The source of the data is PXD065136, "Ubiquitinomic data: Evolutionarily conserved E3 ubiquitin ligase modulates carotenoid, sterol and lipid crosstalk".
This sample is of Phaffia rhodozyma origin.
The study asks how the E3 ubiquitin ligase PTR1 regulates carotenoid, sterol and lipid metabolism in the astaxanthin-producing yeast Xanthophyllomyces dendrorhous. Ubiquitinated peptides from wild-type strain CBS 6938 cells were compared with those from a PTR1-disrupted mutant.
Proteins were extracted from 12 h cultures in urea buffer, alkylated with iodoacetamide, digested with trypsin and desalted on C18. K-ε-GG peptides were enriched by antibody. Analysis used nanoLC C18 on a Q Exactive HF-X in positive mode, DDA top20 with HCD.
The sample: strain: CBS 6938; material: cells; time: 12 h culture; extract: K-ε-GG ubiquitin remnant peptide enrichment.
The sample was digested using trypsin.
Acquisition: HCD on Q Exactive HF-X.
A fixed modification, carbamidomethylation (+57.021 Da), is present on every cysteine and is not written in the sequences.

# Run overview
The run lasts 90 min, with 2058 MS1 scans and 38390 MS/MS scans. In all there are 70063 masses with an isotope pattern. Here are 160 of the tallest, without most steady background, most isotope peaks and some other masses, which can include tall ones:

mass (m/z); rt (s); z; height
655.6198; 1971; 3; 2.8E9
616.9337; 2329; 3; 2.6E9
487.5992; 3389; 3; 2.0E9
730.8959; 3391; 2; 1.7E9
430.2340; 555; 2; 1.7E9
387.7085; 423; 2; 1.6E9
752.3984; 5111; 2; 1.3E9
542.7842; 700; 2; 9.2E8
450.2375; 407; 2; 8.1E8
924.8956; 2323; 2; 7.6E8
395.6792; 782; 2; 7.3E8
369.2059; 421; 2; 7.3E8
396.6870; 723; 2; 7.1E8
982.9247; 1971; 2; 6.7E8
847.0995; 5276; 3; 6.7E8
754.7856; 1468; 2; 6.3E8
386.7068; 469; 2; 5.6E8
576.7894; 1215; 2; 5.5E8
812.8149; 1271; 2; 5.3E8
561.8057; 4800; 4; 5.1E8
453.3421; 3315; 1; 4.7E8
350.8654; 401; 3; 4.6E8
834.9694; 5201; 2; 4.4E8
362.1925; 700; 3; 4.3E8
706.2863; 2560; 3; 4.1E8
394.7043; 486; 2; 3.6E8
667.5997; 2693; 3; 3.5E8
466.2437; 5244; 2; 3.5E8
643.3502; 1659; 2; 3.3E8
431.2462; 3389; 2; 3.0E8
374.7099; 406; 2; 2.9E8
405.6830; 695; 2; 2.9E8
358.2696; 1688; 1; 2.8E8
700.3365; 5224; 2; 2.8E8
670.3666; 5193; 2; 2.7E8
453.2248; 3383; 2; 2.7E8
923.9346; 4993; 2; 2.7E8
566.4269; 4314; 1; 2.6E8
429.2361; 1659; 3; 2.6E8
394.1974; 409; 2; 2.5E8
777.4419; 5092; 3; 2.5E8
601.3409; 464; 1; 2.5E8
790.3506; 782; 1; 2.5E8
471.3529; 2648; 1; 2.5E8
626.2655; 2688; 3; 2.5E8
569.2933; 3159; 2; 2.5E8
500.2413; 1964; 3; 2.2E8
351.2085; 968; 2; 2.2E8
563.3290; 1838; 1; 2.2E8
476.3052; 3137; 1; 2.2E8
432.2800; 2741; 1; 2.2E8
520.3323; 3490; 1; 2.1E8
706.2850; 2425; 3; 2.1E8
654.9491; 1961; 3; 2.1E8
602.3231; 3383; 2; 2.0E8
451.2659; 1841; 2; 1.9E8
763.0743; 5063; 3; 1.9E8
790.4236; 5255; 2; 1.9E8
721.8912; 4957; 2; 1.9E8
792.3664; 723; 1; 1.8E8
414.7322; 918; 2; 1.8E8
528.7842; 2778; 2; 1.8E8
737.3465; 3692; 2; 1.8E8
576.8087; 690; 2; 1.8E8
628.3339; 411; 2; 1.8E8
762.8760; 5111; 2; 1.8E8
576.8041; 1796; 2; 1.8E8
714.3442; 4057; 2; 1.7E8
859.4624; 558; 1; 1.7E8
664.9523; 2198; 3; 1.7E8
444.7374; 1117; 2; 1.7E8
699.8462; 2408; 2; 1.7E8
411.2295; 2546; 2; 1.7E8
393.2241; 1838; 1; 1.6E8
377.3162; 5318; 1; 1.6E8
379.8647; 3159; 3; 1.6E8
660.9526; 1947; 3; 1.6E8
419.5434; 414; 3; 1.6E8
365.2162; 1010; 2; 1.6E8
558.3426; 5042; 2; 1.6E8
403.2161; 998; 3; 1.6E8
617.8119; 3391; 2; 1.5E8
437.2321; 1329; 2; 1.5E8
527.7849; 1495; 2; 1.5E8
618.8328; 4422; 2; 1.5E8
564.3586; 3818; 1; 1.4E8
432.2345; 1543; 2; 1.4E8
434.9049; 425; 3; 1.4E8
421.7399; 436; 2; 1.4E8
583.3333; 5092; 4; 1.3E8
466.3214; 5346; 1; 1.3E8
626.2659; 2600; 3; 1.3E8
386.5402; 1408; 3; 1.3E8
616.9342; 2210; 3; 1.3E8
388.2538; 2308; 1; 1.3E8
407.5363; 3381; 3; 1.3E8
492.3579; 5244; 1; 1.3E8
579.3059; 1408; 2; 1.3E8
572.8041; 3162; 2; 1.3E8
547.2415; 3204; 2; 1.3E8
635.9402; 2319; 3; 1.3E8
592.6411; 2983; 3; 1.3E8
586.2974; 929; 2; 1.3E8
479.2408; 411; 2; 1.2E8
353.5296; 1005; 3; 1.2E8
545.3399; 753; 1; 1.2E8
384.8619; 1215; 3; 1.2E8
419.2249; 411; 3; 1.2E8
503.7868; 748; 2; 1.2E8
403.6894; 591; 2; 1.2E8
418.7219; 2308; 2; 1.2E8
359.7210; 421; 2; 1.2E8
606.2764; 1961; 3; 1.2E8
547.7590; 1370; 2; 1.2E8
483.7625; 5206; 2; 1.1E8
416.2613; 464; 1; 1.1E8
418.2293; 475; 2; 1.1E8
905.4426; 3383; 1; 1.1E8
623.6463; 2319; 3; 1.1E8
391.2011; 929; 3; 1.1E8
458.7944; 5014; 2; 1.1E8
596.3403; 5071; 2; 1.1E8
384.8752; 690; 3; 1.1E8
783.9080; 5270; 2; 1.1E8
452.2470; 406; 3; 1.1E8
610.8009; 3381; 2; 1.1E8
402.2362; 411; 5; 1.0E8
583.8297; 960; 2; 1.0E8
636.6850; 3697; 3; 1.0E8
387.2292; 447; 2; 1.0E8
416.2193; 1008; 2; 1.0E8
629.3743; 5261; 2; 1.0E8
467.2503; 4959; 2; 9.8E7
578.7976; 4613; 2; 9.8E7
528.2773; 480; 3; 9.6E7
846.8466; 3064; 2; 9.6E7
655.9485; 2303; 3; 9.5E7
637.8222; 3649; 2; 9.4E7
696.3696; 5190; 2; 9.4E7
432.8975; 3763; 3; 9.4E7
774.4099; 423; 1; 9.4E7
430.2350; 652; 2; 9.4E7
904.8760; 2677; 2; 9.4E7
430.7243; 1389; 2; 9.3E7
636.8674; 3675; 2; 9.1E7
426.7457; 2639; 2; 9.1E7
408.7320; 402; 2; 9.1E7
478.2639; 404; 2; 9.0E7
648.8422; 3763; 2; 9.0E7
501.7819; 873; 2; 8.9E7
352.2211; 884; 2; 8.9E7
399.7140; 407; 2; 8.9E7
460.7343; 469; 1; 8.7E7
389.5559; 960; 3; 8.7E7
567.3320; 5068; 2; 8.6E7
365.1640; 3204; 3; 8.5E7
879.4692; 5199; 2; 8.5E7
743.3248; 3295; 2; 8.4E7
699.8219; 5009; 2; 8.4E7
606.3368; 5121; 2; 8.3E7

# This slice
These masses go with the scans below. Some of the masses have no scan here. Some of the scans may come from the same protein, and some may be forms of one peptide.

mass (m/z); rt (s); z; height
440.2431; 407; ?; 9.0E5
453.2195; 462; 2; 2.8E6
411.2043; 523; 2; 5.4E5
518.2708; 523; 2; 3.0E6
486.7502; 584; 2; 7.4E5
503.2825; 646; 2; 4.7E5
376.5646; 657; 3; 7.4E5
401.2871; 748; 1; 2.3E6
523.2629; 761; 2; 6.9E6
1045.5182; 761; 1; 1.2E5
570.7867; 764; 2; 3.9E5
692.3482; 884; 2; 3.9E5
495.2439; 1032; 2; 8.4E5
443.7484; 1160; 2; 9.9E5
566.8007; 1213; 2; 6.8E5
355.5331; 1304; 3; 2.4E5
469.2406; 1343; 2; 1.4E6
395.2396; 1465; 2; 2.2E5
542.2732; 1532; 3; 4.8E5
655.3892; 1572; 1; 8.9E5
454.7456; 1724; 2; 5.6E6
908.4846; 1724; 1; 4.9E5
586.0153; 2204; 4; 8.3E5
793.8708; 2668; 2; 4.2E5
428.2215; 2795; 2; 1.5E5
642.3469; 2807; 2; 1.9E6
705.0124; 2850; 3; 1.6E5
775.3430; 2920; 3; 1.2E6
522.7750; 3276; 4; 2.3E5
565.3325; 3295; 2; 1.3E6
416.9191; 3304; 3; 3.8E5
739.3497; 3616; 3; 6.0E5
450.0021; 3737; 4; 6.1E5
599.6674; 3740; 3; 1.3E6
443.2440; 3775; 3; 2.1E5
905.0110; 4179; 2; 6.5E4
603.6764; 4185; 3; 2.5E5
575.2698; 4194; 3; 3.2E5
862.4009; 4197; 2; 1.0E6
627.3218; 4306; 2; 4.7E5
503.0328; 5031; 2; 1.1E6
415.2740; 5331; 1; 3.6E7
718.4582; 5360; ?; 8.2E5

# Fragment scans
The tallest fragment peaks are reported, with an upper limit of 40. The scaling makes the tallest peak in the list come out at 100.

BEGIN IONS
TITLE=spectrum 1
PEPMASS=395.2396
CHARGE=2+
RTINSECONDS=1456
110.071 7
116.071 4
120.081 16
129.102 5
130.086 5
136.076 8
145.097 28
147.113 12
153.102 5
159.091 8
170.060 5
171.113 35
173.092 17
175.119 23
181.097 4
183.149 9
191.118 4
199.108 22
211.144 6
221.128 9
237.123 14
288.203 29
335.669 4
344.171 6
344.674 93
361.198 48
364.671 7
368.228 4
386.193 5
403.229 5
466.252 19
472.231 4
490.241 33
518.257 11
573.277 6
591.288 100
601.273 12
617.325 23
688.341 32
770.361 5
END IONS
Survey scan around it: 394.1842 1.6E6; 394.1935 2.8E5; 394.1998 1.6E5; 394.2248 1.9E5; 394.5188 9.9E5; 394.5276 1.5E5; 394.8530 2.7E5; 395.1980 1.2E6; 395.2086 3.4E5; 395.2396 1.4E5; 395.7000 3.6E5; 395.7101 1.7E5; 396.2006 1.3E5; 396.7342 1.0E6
Sequences that fit:
1. IPIPGHR (0.90)
Annotation:
110.07 Imm-H
175.12 y1
183.15 a2
211.14 b2
466.25 y4

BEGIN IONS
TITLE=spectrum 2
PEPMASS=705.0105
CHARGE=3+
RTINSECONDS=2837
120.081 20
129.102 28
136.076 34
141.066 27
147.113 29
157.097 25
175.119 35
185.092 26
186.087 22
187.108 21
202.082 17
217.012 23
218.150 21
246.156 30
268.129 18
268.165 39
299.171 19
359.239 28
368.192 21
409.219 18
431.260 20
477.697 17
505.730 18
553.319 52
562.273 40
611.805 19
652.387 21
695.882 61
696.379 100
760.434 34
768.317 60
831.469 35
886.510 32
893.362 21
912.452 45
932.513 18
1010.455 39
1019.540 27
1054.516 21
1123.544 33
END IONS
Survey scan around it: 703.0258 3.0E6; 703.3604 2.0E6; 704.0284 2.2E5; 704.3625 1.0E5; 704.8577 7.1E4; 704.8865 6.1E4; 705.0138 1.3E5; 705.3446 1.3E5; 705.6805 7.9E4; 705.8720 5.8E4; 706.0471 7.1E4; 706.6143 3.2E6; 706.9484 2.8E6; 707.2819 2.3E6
Sequences that fit:
1. SPTFYNGPTESTASK(+114.04)AAAAK (0.90)
Annotation:
120.08 Imm-F
129.10 y1-H2O
136.08 Imm-Y
147.11 y1
157.10 a2
185.09 b2
218.15 y2
268.13 b3-H2O
431.26 y5
760.43 y7
831.47 y8
932.51 y9
1019.54 y10

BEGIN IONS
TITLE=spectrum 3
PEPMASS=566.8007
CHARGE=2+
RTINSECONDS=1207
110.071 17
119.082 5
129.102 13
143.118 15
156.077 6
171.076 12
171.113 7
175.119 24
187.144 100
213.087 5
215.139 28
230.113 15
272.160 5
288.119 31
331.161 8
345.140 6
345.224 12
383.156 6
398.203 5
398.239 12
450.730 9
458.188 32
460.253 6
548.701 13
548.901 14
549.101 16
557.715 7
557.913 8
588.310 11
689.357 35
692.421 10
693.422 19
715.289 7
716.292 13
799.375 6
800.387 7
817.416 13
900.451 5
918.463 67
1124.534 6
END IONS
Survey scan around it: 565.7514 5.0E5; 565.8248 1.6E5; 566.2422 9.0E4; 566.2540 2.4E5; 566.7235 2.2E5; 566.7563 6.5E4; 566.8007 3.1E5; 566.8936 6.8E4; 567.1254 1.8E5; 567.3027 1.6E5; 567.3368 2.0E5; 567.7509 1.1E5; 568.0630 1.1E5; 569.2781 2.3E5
Sequences that fit:
1. TITQTQDAVR (0.99)
Annotation:
143.12 internal-AV-CO
171.11 internal-AV
175.12 y1
187.14 a2
215.14 b2
230.11 internal-TQ
331.16 internal-TQT
345.14 internal-TQD
345.22 y3
450.73 y8-H2O(2+)
460.25 y4
588.31 y5
689.36 y6
800.39 y7-NH3
817.42 y7
900.45 y8-H2O
918.46 y8

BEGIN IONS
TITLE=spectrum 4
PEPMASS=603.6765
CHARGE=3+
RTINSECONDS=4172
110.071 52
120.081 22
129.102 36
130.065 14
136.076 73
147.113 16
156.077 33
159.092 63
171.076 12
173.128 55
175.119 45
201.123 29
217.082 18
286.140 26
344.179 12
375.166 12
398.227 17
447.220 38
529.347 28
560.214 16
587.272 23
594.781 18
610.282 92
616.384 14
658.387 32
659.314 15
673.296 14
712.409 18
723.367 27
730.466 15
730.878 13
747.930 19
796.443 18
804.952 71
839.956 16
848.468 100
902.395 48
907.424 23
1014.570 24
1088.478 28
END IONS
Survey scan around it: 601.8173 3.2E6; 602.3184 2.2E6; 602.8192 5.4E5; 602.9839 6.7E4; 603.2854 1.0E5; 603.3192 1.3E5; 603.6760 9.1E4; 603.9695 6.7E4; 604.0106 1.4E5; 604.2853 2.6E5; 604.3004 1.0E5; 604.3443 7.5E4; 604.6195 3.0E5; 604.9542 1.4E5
Sequences that fit:
1. LSNAIRPYVHELQLR (0.99)
Annotation:
110.07 Imm-H
136.08 Imm-Y
173.13 a2
175.12 y1
201.12 b2
398.23 y6(2+)
529.35 y4
658.39 y5
712.41 y11(2+)
747.93 y12(2+)
796.44 y13-NH3(2+)
804.95 y13(2+)
839.96 y14-NH3(2+)
848.47 y14(2+)
1014.57 b9

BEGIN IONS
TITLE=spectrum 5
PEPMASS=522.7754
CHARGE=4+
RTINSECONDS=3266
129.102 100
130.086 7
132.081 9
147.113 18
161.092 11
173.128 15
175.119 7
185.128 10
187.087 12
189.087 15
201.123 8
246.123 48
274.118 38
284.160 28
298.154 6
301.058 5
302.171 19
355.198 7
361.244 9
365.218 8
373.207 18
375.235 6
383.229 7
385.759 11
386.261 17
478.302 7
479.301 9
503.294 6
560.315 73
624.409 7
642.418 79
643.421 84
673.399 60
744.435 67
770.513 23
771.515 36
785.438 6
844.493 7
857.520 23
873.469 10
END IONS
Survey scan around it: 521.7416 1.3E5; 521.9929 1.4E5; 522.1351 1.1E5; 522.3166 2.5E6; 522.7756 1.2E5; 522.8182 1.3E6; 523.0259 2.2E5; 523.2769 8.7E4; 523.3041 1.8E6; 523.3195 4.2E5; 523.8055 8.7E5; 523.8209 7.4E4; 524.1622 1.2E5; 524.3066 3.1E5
Sequences that fit:
1. YHSIVQPYVQPHLDHVR (0.45)
2. TSKHTDDVGQIQKGADFIK (0.10)
More than one peptide fits the precursor and some of the fragments.
Annotation under the best match:
175.12 y1
873.47 y7
Another precursor seems to contribute: TSLALGQSLR [z=2] - b2 189.09, b3 302.17, b4 373.21, y3 375.24, y4 503.29, y5 560.32, y6 673.40, y7 744.44, y8 857.52

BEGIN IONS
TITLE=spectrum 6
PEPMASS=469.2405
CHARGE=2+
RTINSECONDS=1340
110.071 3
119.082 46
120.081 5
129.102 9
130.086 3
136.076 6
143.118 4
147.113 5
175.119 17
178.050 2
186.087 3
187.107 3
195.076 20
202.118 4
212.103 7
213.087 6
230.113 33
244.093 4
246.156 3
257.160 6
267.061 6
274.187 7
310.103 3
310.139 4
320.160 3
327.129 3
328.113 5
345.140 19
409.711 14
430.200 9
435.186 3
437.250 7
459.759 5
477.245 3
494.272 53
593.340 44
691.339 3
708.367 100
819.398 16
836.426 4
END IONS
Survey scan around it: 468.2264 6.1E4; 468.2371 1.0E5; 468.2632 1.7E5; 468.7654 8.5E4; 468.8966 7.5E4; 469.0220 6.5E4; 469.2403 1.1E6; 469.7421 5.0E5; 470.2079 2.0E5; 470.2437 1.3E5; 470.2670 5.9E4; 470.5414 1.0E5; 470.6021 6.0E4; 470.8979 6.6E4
Sequences that fit:
1. TQDVGYVR (0.99)
Annotation:
136.08 Imm-Y
175.12 y1
202.12 a2
212.10 b2-H2O
213.09 b2-NH3
230.11 b2
244.09 internal-QD
257.16 y2-NH3
274.19 y2
320.16 internal-VGY
327.13 b3-H2O
328.11 b3-NH3
345.14 b3
409.71 y7-H2O(2+)
435.19 internal-DVGY
437.25 y3
477.25 y4-NH3
494.27 y4
593.34 y5
691.34 y6-NH3
708.37 y6
819.40 y7-NH3
836.43 y7

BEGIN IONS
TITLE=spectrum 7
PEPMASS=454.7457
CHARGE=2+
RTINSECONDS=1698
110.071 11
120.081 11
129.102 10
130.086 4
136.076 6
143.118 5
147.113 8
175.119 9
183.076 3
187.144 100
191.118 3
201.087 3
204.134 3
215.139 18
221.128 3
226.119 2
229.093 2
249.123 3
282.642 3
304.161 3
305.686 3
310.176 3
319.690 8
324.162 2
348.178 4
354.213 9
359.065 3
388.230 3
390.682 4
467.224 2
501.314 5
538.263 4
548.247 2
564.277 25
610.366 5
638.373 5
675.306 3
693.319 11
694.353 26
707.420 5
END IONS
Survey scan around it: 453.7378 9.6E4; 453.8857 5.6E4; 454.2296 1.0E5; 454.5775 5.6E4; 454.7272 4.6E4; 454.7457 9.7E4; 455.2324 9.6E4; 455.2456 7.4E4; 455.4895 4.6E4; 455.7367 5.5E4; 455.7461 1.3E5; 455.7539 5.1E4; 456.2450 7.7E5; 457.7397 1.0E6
Sequences that fit:
1. TLGVNNYK (0.98)
Annotation:
129.10 y1-H2O
130.09 y1-NH3
136.08 Imm-Y
147.11 y1
187.14 a2
215.14 b2
229.09 internal-NN
310.18 y2
538.26 y4
694.35 y6

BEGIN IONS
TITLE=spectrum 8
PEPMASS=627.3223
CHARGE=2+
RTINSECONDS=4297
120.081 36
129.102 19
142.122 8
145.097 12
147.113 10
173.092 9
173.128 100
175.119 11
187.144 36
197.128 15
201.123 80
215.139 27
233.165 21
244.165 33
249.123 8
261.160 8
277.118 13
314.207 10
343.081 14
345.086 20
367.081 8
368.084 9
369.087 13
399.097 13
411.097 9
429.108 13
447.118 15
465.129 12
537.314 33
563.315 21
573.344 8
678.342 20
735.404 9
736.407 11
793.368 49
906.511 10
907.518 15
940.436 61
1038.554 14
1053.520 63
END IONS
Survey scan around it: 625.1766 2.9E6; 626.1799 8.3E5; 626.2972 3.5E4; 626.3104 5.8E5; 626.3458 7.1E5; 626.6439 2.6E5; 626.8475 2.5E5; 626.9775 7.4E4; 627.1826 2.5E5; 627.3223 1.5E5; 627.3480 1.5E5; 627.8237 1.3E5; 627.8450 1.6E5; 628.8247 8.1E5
Sequences that fit:
1. TVLFDDSSLTR (0.99)
Annotation:
120.08 Imm-F
173.13 a2
175.12 y1
187.14 internal-LT-CO
197.13 internal-LT-H2O
201.12 b2
215.14 internal-LT
233.17 internal-LF-CO
261.16 internal-LF
314.21 b3
563.32 y5
678.34 y6
793.37 y7
940.44 y8
1053.52 y9

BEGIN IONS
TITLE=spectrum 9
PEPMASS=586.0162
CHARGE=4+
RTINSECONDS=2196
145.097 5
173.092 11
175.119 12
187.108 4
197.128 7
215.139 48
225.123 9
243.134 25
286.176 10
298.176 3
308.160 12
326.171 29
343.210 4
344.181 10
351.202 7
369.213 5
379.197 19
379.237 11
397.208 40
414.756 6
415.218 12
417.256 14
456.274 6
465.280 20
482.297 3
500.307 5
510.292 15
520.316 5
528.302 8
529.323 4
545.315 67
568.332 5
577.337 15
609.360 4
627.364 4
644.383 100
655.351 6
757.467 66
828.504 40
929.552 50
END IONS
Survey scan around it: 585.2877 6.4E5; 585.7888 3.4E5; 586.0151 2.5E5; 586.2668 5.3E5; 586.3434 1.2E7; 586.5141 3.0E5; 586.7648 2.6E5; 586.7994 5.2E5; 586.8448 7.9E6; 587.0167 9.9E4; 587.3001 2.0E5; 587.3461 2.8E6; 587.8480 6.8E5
Sequences that fit:
1. QCYHCGGVGHIVSACPSQPAR (0.60)
Annotation:
175.12 y1
343.21 y3
655.35 y6

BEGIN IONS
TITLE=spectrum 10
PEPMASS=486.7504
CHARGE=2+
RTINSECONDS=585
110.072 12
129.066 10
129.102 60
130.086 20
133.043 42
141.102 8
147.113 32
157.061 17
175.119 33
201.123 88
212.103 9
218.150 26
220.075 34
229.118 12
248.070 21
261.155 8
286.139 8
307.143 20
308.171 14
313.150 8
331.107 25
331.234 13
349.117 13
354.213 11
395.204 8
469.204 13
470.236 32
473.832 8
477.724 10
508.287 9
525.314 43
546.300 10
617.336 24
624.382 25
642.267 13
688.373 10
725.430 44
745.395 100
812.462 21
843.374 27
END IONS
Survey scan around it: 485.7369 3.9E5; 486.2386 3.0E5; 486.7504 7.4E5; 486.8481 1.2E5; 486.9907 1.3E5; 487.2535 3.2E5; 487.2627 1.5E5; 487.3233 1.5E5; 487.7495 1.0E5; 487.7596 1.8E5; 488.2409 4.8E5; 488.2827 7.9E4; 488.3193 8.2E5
Sequences that fit:
1. CSTVGHIAK (0.99)
Annotation:
110.07 Imm-H
129.10 y1-H2O
130.09 y1-NH3
133.04 a1
147.11 y1
201.12 y2-NH3
218.15 y2
220.08 a2
248.07 b2
308.17 internal-GHI
331.11 b3-H2O
331.23 y3
349.12 b3
354.21 y7-H2O(2+)
395.20 internal-TVGH
508.29 y5-NH3
525.31 y5
624.38 y6
642.27 b6
725.43 y7
812.46 y8

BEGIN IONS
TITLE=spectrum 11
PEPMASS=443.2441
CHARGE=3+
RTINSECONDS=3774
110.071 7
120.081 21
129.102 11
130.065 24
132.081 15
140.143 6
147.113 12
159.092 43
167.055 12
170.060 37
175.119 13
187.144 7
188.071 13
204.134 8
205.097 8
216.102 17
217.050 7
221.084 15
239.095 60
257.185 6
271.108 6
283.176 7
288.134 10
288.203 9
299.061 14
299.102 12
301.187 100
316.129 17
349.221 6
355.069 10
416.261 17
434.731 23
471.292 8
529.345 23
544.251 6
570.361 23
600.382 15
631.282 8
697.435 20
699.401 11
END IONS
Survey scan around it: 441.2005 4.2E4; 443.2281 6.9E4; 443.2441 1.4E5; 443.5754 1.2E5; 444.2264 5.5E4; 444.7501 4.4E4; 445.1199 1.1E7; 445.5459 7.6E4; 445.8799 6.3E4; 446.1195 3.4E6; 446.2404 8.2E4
Sequences that fit:
1. DK(+114.04)WSPALQIR (0.99)
Annotation:
159.09 Imm-W
175.12 y1
288.20 y2
349.22 y6(2+)
416.26 y3
529.35 y4
544.25 b3
600.38 y5
631.28 b4
697.44 y6

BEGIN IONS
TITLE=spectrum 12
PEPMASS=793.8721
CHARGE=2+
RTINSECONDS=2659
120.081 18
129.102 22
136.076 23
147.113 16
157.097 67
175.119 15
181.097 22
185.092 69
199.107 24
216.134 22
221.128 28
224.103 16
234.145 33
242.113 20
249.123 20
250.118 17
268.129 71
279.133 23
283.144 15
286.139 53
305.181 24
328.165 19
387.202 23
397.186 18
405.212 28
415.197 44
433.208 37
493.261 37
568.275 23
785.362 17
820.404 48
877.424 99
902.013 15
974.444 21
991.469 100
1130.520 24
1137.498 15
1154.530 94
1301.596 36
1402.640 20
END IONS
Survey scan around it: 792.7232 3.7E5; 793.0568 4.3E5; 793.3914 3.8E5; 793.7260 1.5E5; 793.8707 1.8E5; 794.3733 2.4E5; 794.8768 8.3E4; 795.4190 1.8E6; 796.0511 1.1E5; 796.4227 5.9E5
Compared with scan 2, the neutral mass is about 526.28 Da lighter. Recurring here: scan 2's b2 and y1. Moved by the same mass: scan 2's y8 to 305.18 (y3 here), y10 to 493.26 (y5 here).
Sequences that fit:
1. SPTFYNGPTESTASK (0.99)
Annotation:
120.08 Imm-F
129.10 y1-H2O
136.08 Imm-Y
147.11 y1
157.10 a2
181.10 internal-PT-H2O
185.09 b2
199.11 internal-PT
216.13 y2-H2O
221.13 internal-TF-CO
234.15 y2
249.12 internal-TF
268.13 b3-H2O
286.14 b3
305.18 y3
405.21 a4
415.20 b4-H2O
433.21 b4
493.26 y5
785.36 precursor-NH3(2+)
820.40 y8
877.42 y9
974.44 y10-NH3
991.47 y10
1137.50 y11-NH3
1154.53 y11
1301.60 y12
1402.64 y13

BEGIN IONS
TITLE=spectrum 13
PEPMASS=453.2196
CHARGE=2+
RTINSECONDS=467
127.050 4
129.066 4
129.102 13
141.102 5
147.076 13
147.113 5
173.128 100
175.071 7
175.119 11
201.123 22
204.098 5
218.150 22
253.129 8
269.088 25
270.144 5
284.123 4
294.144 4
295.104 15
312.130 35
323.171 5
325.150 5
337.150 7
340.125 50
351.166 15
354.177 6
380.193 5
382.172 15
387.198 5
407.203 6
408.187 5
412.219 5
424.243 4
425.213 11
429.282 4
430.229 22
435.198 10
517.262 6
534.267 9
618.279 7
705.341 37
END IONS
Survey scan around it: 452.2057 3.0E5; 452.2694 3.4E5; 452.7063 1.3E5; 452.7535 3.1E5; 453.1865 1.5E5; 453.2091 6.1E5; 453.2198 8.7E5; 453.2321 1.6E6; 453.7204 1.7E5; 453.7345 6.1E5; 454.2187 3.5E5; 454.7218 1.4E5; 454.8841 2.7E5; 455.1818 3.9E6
Sequences that fit:
1. SSLK(+114.04)GDGQ (0.90)
Annotation:
129.07 y1-H2O
147.08 y1
175.07 b2
204.10 y2
270.14 b3-H2O
618.28 y5

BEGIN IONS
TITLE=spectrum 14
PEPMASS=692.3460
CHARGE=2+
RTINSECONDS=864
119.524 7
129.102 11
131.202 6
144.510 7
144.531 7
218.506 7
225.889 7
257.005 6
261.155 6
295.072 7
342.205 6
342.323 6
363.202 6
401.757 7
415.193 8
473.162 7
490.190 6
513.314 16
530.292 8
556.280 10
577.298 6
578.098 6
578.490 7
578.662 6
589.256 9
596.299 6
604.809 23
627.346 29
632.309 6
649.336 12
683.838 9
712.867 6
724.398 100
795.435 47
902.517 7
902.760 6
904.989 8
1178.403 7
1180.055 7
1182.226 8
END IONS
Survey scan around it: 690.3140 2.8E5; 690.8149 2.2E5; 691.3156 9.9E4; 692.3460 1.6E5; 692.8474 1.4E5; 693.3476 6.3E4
Sequences that fit:
1. SSSNNVAPPPATNK (0.90)
Annotation:
129.10 y1-H2O
261.16 y2
363.20 internal-APPP
415.19 internal-SNNV
473.16 b5-NH3
490.19 b5
530.29 y5
589.26 b6
627.35 y6
683.84 precursor-NH3(2+)
724.40 y7
795.44 y8

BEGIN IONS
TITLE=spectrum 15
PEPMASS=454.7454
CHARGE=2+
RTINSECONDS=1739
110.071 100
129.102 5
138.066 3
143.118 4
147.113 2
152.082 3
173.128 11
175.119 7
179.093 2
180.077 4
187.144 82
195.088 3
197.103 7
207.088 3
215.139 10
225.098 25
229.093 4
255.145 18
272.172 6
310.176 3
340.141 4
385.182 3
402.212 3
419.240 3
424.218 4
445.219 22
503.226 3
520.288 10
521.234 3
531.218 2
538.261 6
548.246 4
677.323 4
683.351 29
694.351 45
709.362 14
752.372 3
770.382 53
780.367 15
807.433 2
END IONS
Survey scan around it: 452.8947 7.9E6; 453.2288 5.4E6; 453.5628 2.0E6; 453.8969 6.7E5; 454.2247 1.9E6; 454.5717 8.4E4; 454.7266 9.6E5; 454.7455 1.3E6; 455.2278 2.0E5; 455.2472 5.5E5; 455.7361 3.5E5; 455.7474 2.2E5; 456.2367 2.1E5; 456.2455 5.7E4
Same precursor as scan 7. Shared peaks include that scan's b2, y1, y2, y4 and y6.
Sequences that fit:
1. TLGVNNYK (0.99)
Annotation:
129.10 y1-H2O
147.11 y1
187.14 a2
215.14 b2
310.18 y2
385.18 internal-GVNN
424.22 y3
521.23 y4-NH3
538.26 y4
677.32 y6-NH3
694.35 y6
807.43 y7
Another precursor seems to contribute: HSYTFPR [z=2] - y1 175.12, b2 225.10, y2 272.17, y3 419.24, y4 520.29, y5 683.35, y6 770.38

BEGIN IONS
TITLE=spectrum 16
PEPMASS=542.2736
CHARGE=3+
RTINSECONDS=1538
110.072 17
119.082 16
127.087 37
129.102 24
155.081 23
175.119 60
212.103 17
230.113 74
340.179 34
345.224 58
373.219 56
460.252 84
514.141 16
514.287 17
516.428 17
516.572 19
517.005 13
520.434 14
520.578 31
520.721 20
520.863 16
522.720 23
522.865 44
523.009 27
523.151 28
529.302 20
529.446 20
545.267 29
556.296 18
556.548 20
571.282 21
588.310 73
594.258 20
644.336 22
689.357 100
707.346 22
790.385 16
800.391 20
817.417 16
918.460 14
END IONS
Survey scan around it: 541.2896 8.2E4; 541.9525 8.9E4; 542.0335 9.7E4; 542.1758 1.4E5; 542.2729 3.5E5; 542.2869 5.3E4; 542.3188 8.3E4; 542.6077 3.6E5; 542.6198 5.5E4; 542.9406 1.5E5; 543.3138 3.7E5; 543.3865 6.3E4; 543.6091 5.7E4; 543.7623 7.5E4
Compared with scan 3, the neutral mass is about 492.21 Da heavier. Recurring here: that scan's y1, y3, y4, y5, y6, y7 and y8. Moved by the same mass: that scan's b2 to 707.35 (b7 here).
Sequences that fit:
1. GPNSHTITQTQDAVR (0.99)
Annotation:
110.07 Imm-H
127.09 a2
155.08 b2
175.12 y1
212.10 internal-PN
230.11 internal-TQ
345.22 y3
460.25 y4
571.28 y5-NH3
588.31 y5
594.26 b6
689.36 y6
707.35 b7
790.39 b8-H2O
800.39 y7-NH3
817.42 y7
918.46 y8

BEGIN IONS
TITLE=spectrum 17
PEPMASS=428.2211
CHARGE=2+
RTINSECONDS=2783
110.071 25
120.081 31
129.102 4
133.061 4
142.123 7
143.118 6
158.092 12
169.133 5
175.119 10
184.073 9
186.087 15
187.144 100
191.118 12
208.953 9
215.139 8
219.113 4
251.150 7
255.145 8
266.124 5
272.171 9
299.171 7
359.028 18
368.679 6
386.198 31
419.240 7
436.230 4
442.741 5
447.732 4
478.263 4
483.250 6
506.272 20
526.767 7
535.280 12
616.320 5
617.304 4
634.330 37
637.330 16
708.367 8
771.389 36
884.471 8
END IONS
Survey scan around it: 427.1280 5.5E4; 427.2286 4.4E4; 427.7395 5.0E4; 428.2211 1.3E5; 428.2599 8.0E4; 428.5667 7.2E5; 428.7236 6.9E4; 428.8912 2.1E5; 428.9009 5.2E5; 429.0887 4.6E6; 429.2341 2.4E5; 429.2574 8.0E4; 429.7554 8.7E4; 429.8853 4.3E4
Sequences that fit:
1. FASFVER (0.95)
Annotation:
120.08 Imm-F
158.09 y1-NH3
175.12 y1
191.12 a2
219.11 b2
386.20 y3-NH3
637.33 y5
708.37 y6
Another precursor seems to contribute: TINALHQSFPR [z=3] - b2 215.14, y2 272.17, y3 419.24, y4 506.27, y5 634.33, y6 771.39, y7 884.47

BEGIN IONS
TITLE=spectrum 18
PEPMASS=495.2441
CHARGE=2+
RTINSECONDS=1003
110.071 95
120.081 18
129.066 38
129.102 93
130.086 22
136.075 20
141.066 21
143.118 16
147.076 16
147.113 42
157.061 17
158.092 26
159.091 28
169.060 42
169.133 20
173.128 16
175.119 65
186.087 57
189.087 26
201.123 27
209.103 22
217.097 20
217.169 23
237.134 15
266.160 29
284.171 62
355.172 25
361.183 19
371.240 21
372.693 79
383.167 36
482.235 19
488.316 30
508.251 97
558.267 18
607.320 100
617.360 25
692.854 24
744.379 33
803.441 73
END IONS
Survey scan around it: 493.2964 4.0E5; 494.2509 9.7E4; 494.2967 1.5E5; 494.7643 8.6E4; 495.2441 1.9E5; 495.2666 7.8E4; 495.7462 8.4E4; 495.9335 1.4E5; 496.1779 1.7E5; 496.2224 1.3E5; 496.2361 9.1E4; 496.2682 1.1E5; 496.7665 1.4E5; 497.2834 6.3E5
Sequences that fit:
1. SSAHVFGER (0.99)
Annotation:
110.07 Imm-H
120.08 Imm-F
147.08 a2
157.06 b2-H2O
158.09 y1-NH3
175.12 y1
209.10 internal-AH
237.13 internal-HV
355.17 a4
361.18 y3
372.69 y6(2+)
383.17 b4
482.24 b5
508.25 y4
607.32 y5
744.38 y6

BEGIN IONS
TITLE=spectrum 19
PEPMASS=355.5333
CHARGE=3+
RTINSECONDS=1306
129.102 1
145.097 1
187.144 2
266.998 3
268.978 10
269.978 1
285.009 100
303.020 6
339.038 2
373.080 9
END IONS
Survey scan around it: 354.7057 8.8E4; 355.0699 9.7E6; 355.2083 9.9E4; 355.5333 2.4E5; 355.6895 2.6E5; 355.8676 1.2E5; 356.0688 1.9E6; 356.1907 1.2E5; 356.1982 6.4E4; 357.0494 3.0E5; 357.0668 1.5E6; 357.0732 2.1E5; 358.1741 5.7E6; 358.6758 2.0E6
Sequences that fit:
1. TLGVNNYKR (0.60)
Annotation:
187.14 a2

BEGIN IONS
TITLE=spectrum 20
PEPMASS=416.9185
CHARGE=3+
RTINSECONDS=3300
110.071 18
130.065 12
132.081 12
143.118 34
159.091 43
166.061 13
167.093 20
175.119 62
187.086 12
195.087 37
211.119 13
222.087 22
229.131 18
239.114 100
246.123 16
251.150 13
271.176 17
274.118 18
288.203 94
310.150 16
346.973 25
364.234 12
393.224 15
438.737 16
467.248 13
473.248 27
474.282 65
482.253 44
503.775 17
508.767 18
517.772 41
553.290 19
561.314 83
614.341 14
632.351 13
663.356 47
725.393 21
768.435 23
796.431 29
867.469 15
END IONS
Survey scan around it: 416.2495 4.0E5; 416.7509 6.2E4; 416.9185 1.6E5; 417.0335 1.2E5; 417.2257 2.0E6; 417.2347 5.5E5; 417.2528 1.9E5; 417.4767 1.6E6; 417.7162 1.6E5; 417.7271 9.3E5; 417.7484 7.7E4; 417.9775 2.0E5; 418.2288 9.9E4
Sequences that fit: no peptide assigned

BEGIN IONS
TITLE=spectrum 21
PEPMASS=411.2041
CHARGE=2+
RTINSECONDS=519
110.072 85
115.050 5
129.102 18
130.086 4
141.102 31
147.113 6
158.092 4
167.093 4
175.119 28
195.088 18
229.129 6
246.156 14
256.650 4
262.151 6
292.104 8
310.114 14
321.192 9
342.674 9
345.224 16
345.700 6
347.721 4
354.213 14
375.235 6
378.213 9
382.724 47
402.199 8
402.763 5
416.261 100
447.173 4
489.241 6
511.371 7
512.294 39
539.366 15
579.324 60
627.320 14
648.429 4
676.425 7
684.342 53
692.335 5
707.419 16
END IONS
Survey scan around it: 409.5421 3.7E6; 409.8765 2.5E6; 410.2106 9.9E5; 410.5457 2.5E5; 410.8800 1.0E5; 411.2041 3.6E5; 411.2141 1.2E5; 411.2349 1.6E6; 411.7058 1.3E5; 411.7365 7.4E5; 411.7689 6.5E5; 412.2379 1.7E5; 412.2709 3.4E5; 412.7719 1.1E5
Sequences that fit:
1. HGDHLSR (0.99)
Annotation:
110.07 Imm-H
158.09 y1-NH3
167.09 a2
175.12 y1
195.09 b2
256.65 y4(2+)
262.15 y2
292.10 b3-H2O
310.11 b3
342.67 y6(2+)
375.24 y3
402.20 precursor-H2O(2+)
447.17 b4
512.29 y4
627.32 y5
684.34 y6

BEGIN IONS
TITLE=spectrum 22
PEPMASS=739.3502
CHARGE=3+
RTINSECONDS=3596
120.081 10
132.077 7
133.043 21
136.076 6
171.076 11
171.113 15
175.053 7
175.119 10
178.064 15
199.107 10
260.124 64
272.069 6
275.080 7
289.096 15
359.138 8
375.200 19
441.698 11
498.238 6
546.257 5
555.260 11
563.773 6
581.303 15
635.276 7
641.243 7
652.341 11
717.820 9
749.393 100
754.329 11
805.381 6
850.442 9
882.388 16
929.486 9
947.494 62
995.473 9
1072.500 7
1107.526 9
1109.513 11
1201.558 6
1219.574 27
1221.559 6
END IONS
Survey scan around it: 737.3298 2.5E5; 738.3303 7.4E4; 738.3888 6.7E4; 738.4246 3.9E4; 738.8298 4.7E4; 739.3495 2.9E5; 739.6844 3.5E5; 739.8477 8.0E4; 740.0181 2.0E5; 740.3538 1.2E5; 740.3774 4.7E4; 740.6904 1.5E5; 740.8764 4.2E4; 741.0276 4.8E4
Sequences that fit:
1. CQGTGHLQINCPTPATSFAR (0.99)
Annotation:
120.08 Imm-F
133.04 a1
171.11 internal-PT-CO
175.12 y1
199.11 internal-PT
260.12 internal-ATS
272.07 b2-NH3
275.08 internal-NC
289.10 b2
359.14 internal-CPT
375.20 y7(2+)
441.70 b8(2+)
498.24 b9(2+)
546.26 b10-H2O(2+)
555.26 b10(2+)
581.30 y5
635.28 b11(2+)
641.24 b6
652.34 y6
749.39 y7
754.33 b7
850.44 y8
882.39 b8
929.49 y9-H2O
947.49 y9
995.47 b9
1107.53 y10
1109.51 b10
1221.56 y11

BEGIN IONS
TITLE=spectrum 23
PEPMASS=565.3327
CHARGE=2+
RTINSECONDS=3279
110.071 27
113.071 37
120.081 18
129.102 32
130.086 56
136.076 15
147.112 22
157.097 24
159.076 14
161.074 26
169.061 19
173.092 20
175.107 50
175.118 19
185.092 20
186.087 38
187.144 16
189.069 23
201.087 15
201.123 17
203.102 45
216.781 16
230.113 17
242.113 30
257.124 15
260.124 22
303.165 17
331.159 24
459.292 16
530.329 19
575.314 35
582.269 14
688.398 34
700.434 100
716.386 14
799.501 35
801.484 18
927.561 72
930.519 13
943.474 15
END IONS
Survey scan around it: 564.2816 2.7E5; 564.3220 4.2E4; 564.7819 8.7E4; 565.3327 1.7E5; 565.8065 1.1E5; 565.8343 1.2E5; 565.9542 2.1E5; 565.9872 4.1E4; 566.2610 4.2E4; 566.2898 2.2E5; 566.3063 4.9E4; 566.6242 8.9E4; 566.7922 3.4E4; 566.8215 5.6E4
Sequences that fit:
1. TTGAVGLANVVK (0.99)
Annotation:
129.10 y1-H2O
130.09 y1-NH3
147.11 y1
157.10 internal-VG
159.08 internal-TG
175.11 a2
185.09 b2-H2O
186.09 internal-AN
203.10 b2
230.11 internal-TGA
242.11 b3-H2O
260.12 b3
303.17 a4
331.16 b4
459.29 y4
530.33 y5
700.43 y7
799.50 y8
927.56 y10

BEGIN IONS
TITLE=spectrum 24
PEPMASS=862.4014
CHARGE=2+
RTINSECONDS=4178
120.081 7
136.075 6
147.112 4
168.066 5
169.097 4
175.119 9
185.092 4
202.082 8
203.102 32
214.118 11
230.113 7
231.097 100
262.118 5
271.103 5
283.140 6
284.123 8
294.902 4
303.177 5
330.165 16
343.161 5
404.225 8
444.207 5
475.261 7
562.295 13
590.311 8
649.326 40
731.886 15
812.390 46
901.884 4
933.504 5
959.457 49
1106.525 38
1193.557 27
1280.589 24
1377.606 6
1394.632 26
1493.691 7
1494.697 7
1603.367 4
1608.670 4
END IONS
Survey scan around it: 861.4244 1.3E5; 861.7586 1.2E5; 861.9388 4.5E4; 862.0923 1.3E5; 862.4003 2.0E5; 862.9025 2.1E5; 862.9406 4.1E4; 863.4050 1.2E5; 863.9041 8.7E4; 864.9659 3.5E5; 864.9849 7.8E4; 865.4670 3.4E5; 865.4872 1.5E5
Sequences that fit:
1. TEVNSSFFYSSATQR (0.99)
Annotation:
120.08 Imm-F
136.08 Imm-Y
175.12 y1
202.08 internal-NS
203.10 a2
214.12 internal-VN
230.11 internal-TQ
231.10 b2
303.18 y2
330.17 b3
343.16 internal-EVN
404.23 y3
444.21 b4
475.26 y4
562.30 y5
649.33 y6
812.39 y7
959.46 y8
1106.53 y9
1193.56 y10
1280.59 y11
1377.61 y12-NH3
1394.63 y12
1493.69 y13
1494.70 y13 M+1

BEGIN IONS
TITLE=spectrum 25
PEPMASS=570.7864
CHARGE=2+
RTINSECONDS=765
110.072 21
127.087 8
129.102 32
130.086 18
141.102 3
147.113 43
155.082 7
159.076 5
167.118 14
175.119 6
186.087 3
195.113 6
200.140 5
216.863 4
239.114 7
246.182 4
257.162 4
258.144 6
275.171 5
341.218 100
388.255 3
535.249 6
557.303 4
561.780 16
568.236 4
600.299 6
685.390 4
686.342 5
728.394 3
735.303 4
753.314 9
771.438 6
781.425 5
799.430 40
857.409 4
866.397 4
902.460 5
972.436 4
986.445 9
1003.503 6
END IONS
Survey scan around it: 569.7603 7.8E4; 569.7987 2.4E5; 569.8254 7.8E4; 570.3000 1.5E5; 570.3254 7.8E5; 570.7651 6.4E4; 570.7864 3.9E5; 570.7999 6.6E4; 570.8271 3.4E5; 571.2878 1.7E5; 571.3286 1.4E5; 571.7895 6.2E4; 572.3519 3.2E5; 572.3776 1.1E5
Sequences that fit:
1. HTDDVGQIQK (0.99)
Annotation:
110.07 Imm-H
129.10 y1-H2O
130.09 y1-NH3
147.11 y1
239.11 b2
257.16 y2-H2O
258.14 y2-NH3
275.17 y2
388.26 y3
561.78 precursor-H2O(2+)
568.24 b5
735.30 b7-H2O
753.31 b7
866.40 b8
902.46 y8
1003.50 y9

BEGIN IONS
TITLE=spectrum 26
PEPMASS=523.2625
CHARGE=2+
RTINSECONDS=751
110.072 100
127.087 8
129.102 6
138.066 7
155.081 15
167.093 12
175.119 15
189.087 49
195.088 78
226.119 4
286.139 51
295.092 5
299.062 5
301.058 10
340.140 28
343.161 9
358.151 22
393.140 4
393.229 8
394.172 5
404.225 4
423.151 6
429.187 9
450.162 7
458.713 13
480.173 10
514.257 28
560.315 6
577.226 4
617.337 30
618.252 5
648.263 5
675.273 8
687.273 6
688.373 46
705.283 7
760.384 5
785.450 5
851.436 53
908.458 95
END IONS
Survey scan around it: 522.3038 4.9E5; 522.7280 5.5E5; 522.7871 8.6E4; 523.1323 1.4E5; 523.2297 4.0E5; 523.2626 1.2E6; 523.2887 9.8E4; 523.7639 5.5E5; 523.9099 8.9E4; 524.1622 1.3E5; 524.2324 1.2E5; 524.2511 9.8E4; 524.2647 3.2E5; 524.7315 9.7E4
Sequences that fit:
1. HGYAGGVASAR (0.99)
Annotation:
110.07 Imm-H
167.09 a2
175.12 y1
195.09 b2
340.14 b3-H2O
358.15 b3
404.23 y4
429.19 b4
514.26 precursor-H2O(2+)
560.32 y6
617.34 y7
688.37 y8
851.44 y9
908.46 y10

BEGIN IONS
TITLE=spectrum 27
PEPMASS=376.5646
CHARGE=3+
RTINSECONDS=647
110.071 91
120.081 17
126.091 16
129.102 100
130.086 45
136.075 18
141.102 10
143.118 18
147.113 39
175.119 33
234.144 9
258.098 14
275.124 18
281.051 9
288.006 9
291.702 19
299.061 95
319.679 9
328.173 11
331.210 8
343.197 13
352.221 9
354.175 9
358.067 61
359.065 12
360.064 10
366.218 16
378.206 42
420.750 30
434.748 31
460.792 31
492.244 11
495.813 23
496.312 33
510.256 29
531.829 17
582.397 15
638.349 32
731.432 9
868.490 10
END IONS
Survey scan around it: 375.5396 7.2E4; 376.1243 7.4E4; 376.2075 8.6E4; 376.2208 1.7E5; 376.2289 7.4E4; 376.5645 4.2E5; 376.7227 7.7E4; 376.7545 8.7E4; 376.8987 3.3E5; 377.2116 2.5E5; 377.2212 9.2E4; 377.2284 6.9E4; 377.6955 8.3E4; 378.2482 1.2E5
Sequences that fit:
1. HHVRPQLIK (0.99)
Annotation:
110.07 Imm-H
129.10 y1-H2O
130.09 y1-NH3
147.11 y1
275.12 b2
378.21 b6(2+)
434.75 b7(2+)
495.81 y8(2+)
868.49 b7

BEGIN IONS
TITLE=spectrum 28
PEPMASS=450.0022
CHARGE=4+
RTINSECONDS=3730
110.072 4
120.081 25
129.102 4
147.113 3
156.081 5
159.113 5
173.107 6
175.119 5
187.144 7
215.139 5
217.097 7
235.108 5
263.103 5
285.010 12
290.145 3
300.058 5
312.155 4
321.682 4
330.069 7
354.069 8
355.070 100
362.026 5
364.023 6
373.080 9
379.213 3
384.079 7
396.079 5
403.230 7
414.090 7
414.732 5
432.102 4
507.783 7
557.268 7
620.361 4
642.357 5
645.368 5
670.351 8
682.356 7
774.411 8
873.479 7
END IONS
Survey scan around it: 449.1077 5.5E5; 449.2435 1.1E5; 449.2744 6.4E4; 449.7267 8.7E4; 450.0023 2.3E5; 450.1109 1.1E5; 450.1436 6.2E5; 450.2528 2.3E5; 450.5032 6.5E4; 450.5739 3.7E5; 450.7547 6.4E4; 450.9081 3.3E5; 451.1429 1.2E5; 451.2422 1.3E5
Sequences that fit:
1. SDRPTLLSVAHTSLATK (0.90)
Annotation:
110.07 Imm-H
129.10 y1-H2O
147.11 y1
379.21 y7(2+)
414.73 y8(2+)
507.78 y10(2+)
557.27 b5
620.36 y6
642.36 a6
670.35 b6

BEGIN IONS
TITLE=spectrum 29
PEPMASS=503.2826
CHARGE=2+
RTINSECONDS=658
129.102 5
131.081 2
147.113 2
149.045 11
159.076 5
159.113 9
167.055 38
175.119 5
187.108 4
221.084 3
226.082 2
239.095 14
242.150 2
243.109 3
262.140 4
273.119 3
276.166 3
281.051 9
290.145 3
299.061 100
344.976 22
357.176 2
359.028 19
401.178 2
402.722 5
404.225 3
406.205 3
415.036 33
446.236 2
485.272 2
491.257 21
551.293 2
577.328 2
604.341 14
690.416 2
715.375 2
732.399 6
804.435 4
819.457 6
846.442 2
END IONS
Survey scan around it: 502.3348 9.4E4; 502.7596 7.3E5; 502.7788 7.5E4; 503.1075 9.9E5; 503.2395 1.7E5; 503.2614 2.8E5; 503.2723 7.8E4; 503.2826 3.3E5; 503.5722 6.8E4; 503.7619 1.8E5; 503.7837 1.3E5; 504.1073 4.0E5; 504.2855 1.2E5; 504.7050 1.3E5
Sequences that fit:
1. SVEIK(+114.04)TSK (0.90)
Annotation:
129.10 y1-H2O
147.11 y1
159.11 a2
187.11 b2
577.33 y4
690.42 y5
819.46 y6
Another precursor seems to contribute: TGNQLSQTR [z=2] - b2 159.08, y1 175.12, b3 273.12, y2 276.17, b4 401.18, y3 404.23, y4 491.26, y5 604.34, y6 732.40, y7 846.44

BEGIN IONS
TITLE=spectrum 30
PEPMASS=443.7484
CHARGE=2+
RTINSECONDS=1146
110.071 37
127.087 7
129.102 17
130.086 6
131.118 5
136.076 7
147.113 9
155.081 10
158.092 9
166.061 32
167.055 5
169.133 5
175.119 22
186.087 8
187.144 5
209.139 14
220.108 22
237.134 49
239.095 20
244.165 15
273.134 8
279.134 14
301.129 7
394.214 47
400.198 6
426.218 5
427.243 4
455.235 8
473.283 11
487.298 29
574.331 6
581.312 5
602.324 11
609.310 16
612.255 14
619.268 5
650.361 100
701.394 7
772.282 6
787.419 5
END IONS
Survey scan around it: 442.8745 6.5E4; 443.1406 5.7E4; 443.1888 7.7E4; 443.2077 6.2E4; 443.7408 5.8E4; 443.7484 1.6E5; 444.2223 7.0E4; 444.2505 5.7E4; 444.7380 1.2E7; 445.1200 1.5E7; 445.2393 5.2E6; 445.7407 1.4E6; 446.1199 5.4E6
Sequences that fit:
1. VHYAQLR (0.95)
Annotation:
110.07 Imm-H
136.08 Imm-Y
158.09 y1-NH3
175.12 y1
209.14 a2
237.13 b2
273.13 internal-HY-CO
301.13 internal-HY
394.21 y6(2+)
400.20 b3
487.30 y4
650.36 y5
787.42 y6

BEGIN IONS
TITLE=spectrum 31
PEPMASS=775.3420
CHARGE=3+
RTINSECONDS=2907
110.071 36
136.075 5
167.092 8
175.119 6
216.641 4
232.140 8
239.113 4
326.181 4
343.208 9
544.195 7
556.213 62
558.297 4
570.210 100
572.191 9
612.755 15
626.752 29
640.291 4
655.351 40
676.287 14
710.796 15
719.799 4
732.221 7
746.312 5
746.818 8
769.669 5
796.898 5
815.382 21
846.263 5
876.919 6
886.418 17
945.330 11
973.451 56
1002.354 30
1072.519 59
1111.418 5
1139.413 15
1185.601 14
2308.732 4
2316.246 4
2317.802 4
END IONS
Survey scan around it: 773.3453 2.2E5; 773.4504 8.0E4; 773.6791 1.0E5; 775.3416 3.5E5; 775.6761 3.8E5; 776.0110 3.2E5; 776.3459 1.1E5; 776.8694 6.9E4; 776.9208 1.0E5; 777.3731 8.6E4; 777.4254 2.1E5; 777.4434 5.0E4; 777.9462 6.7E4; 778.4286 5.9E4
Sequences that fit:
1. (-17.03)-QCYHCGGVGHIVSACPSQPAR (0.99)
Annotation:
110.07 Imm-H
136.08 Imm-Y
175.12 y1
326.18 y3-NH3
343.21 y3
544.20 a4
558.30 y5
570.21 b10(2+)
572.19 b4
626.75 b11(2+)
655.35 y6
676.29 b12(2+)
710.80 b13-H2O(2+)
719.80 b13(2+)
732.22 b5
746.31 b14-H2O(2+)
746.82 b14-H2O(2+) M+1
769.67 precursor-NH3(3+)
796.90 y16(2+)
815.38 y7
846.26 b7
876.92 y17(2+)
886.42 y8
945.33 b8
973.45 y9
1002.35 b9
1072.52 y10
1111.42 a10
1139.41 b10
1185.60 y11

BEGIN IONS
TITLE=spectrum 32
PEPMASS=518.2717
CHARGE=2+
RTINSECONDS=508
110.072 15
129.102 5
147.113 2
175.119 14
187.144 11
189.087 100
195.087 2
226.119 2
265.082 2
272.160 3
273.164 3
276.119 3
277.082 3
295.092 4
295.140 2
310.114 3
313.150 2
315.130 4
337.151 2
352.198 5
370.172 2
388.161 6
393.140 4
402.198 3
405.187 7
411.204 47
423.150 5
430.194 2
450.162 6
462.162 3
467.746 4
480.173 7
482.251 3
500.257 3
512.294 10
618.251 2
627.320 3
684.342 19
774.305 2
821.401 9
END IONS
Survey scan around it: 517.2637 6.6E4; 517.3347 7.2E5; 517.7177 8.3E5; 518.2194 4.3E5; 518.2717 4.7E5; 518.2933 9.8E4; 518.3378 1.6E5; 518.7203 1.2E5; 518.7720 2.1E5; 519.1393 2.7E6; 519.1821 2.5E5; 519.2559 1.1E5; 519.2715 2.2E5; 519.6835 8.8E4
Compared with scan 21, the neutral mass is about 214.14 Da heavier. The two peak together, so the shorter may have broken off the longer in the ion source. Recurring here: that scan's y1, y4, y5 and y6.
Sequences that fit:
1. TLHGDHLSR (0.99)
Annotation:
110.07 Imm-H
175.12 y1
187.14 a2
195.09 internal-HG
310.11 internal-HGD
352.20 b3
402.20 y7-H2O(2+)
411.20 y7(2+)
467.75 y8(2+)
512.29 y4
627.32 y5
684.34 y6
821.40 y7

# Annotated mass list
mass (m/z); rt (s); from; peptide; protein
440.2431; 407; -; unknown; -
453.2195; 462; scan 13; SSLK(+114.04)GDGQ; T-complex protein 1 subunit zeta (A0A0F7SIY4)
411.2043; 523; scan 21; HGDHLSR; Pre-rRNA-processing protein PNO1 (A0A0F7STM2)
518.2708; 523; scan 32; TLHGDHLSR; Pre-rRNA-processing protein PNO1 (A0A0F7STM2)
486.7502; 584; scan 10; CSTVGHIAK; E3 ubiquitin ligase interacting with arginine methyltransferase (A0A0F7SLA5)
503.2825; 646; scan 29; SVEIK(+114.04)TSK; Pre-rRNA-processing protein PNO1 (A0A0F7STM2)
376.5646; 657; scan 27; HHVRPQLIK; Uncharacterized protein (A0A0F7SVB6)
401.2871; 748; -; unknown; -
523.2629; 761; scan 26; HGYAGGVASAR; Uncharacterized protein (A0A0F7SVB6)
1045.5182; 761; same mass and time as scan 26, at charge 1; HGYAGGVASAR; Uncharacterized protein (A0A0F7SVB6)
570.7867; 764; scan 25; HTDDVGQIQK; Pre-rRNA-processing protein PNO1 (A0A0F7STM2)
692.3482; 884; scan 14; SSSNNVAPPPATNK; Uncharacterized protein (A0A0F7SVB6)
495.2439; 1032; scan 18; SSAHVFGER; E3 ubiquitin-protein ligase listerin (A0A0F7STI4)
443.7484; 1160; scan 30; VHYAQLR; Uncharacterized protein (A0A0F7SVB6)
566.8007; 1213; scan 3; TITQTQDAVR; T-complex protein 1 subunit zeta (A0A0F7SIY4)
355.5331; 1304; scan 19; TLGVNNYKR (uncertain); Uncharacterized protein (A0A0F7SVB6), if the peptide is right
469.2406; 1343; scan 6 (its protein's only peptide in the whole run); TQDVGYVR; Uncharacterized conserved protein (A0A0F7SWA9) (rests on one peptide)
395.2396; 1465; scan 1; IPIPGHR; Pre-rRNA-processing protein PNO1 (A0A0F7STM2)
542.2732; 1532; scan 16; GPNSHTITQTQDAVR; T-complex protein 1 subunit zeta (A0A0F7SIY4)
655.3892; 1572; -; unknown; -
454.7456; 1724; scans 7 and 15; TLGVNNYK; Uncharacterized protein (A0A0F7SVB6)
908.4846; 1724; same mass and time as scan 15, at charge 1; TLGVNNYK; Uncharacterized protein (A0A0F7SVB6)
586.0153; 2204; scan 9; QCYHCGGVGHIVSACPSQPAR (uncertain); E3 ubiquitin ligase interacting with arginine methyltransferase (A0A0F7SLA5), if the peptide is right
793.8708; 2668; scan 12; SPTFYNGPTESTASK; Uncharacterized protein (A0A0F7SVB6)
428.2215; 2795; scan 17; FASFVER; Uncharacterized protein (A0A0F7SVB6)
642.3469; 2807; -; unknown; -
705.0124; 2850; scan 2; SPTFYNGPTESTASK(+114.04)AAAAK; Uncharacterized protein (A0A0F7SVB6)
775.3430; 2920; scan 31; (-17.03)-QCYHCGGVGHIVSACPSQPAR; E3 ubiquitin ligase interacting with arginine methyltransferase (A0A0F7SLA5)
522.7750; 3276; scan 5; YHSIVQPYVQPHLDHVR (only a guess); Uncharacterized protein (A0A0F7SVB6), if the peptide is right
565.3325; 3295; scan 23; TTGAVGLANVVK; T-complex protein 1 subunit zeta (A0A0F7SIY4)
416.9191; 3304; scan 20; unknown; -
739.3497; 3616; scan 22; CQGTGHLQINCPTPATSFAR; E3 ubiquitin ligase interacting with arginine methyltransferase (A0A0F7SLA5)
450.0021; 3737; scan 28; SDRPTLLSVAHTSLATK; T-complex protein 1 subunit zeta (A0A0F7SIY4)
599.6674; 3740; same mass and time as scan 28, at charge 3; SDRPTLLSVAHTSLATK; T-complex protein 1 subunit zeta (A0A0F7SIY4)
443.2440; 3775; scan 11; DK(+114.04)WSPALQIR; E2 ubiquitin-conjugating enzyme (A0A0F7SNU5)
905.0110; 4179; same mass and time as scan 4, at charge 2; LSNAIRPYVHELQLR; Uncharacterized protein (A0A0F7SVB6)
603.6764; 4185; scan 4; LSNAIRPYVHELQLR; Uncharacterized protein (A0A0F7SVB6)
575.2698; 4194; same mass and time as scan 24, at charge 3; TEVNSSFFYSSATQR; T-complex protein 1 subunit zeta (A0A0F7SIY4)
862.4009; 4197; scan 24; TEVNSSFFYSSATQR; T-complex protein 1 subunit zeta (A0A0F7SIY4)
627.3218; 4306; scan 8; TVLFDDSSLTR; E3 ubiquitin-protein ligase listerin (A0A0F7STI4)
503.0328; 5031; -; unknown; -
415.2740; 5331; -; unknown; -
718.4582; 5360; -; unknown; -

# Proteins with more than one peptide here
- Scans 1, 21, 25, 29 and 32: 5 peptides of Pre-rRNA-processing protein PNO1 (A0A0F7STM2, Phaffia rhodozyma). These scans cover residues 82-88, 119-136 and 174-182 of its 256 residues.
- Scans 2, 4, 7, 12, 14, 15, 17, 26, 27 and 30: 9 peptides of Uncharacterized protein (A0A0F7SVB6, Phaffia rhodozyma). These scans cover residues 13-26, 45-64, 191-198, 205-226 and 306-332 of its 940 residues. Scans 5 and 19 may belong here too.
- Scans 3, 13, 16, 23, 24 and 28: 6 peptides of T-complex protein 1 subunit zeta (A0A0F7SIY4, Phaffia rhodozyma). These scans cover residues 25-36, 144-160, 255-269, 397-411 and 546-553 of its 553 residues.
- Scans 8 and 18: 2 peptides of E3 ubiquitin-protein ligase listerin (A0A0F7STI4, Phaffia rhodozyma). These scans cover residues 923-933 and 1158-1166 of its 1822 residues.
- Scans 10, 22 and 31: 3 peptides of E3 ubiquitin ligase interacting with arginine methyltransferase (A0A0F7SLA5, Phaffia rhodozyma). These scans cover residues 52-72, 120-139 and 147-155 of its 189 residues. Scan 9 may belong here too.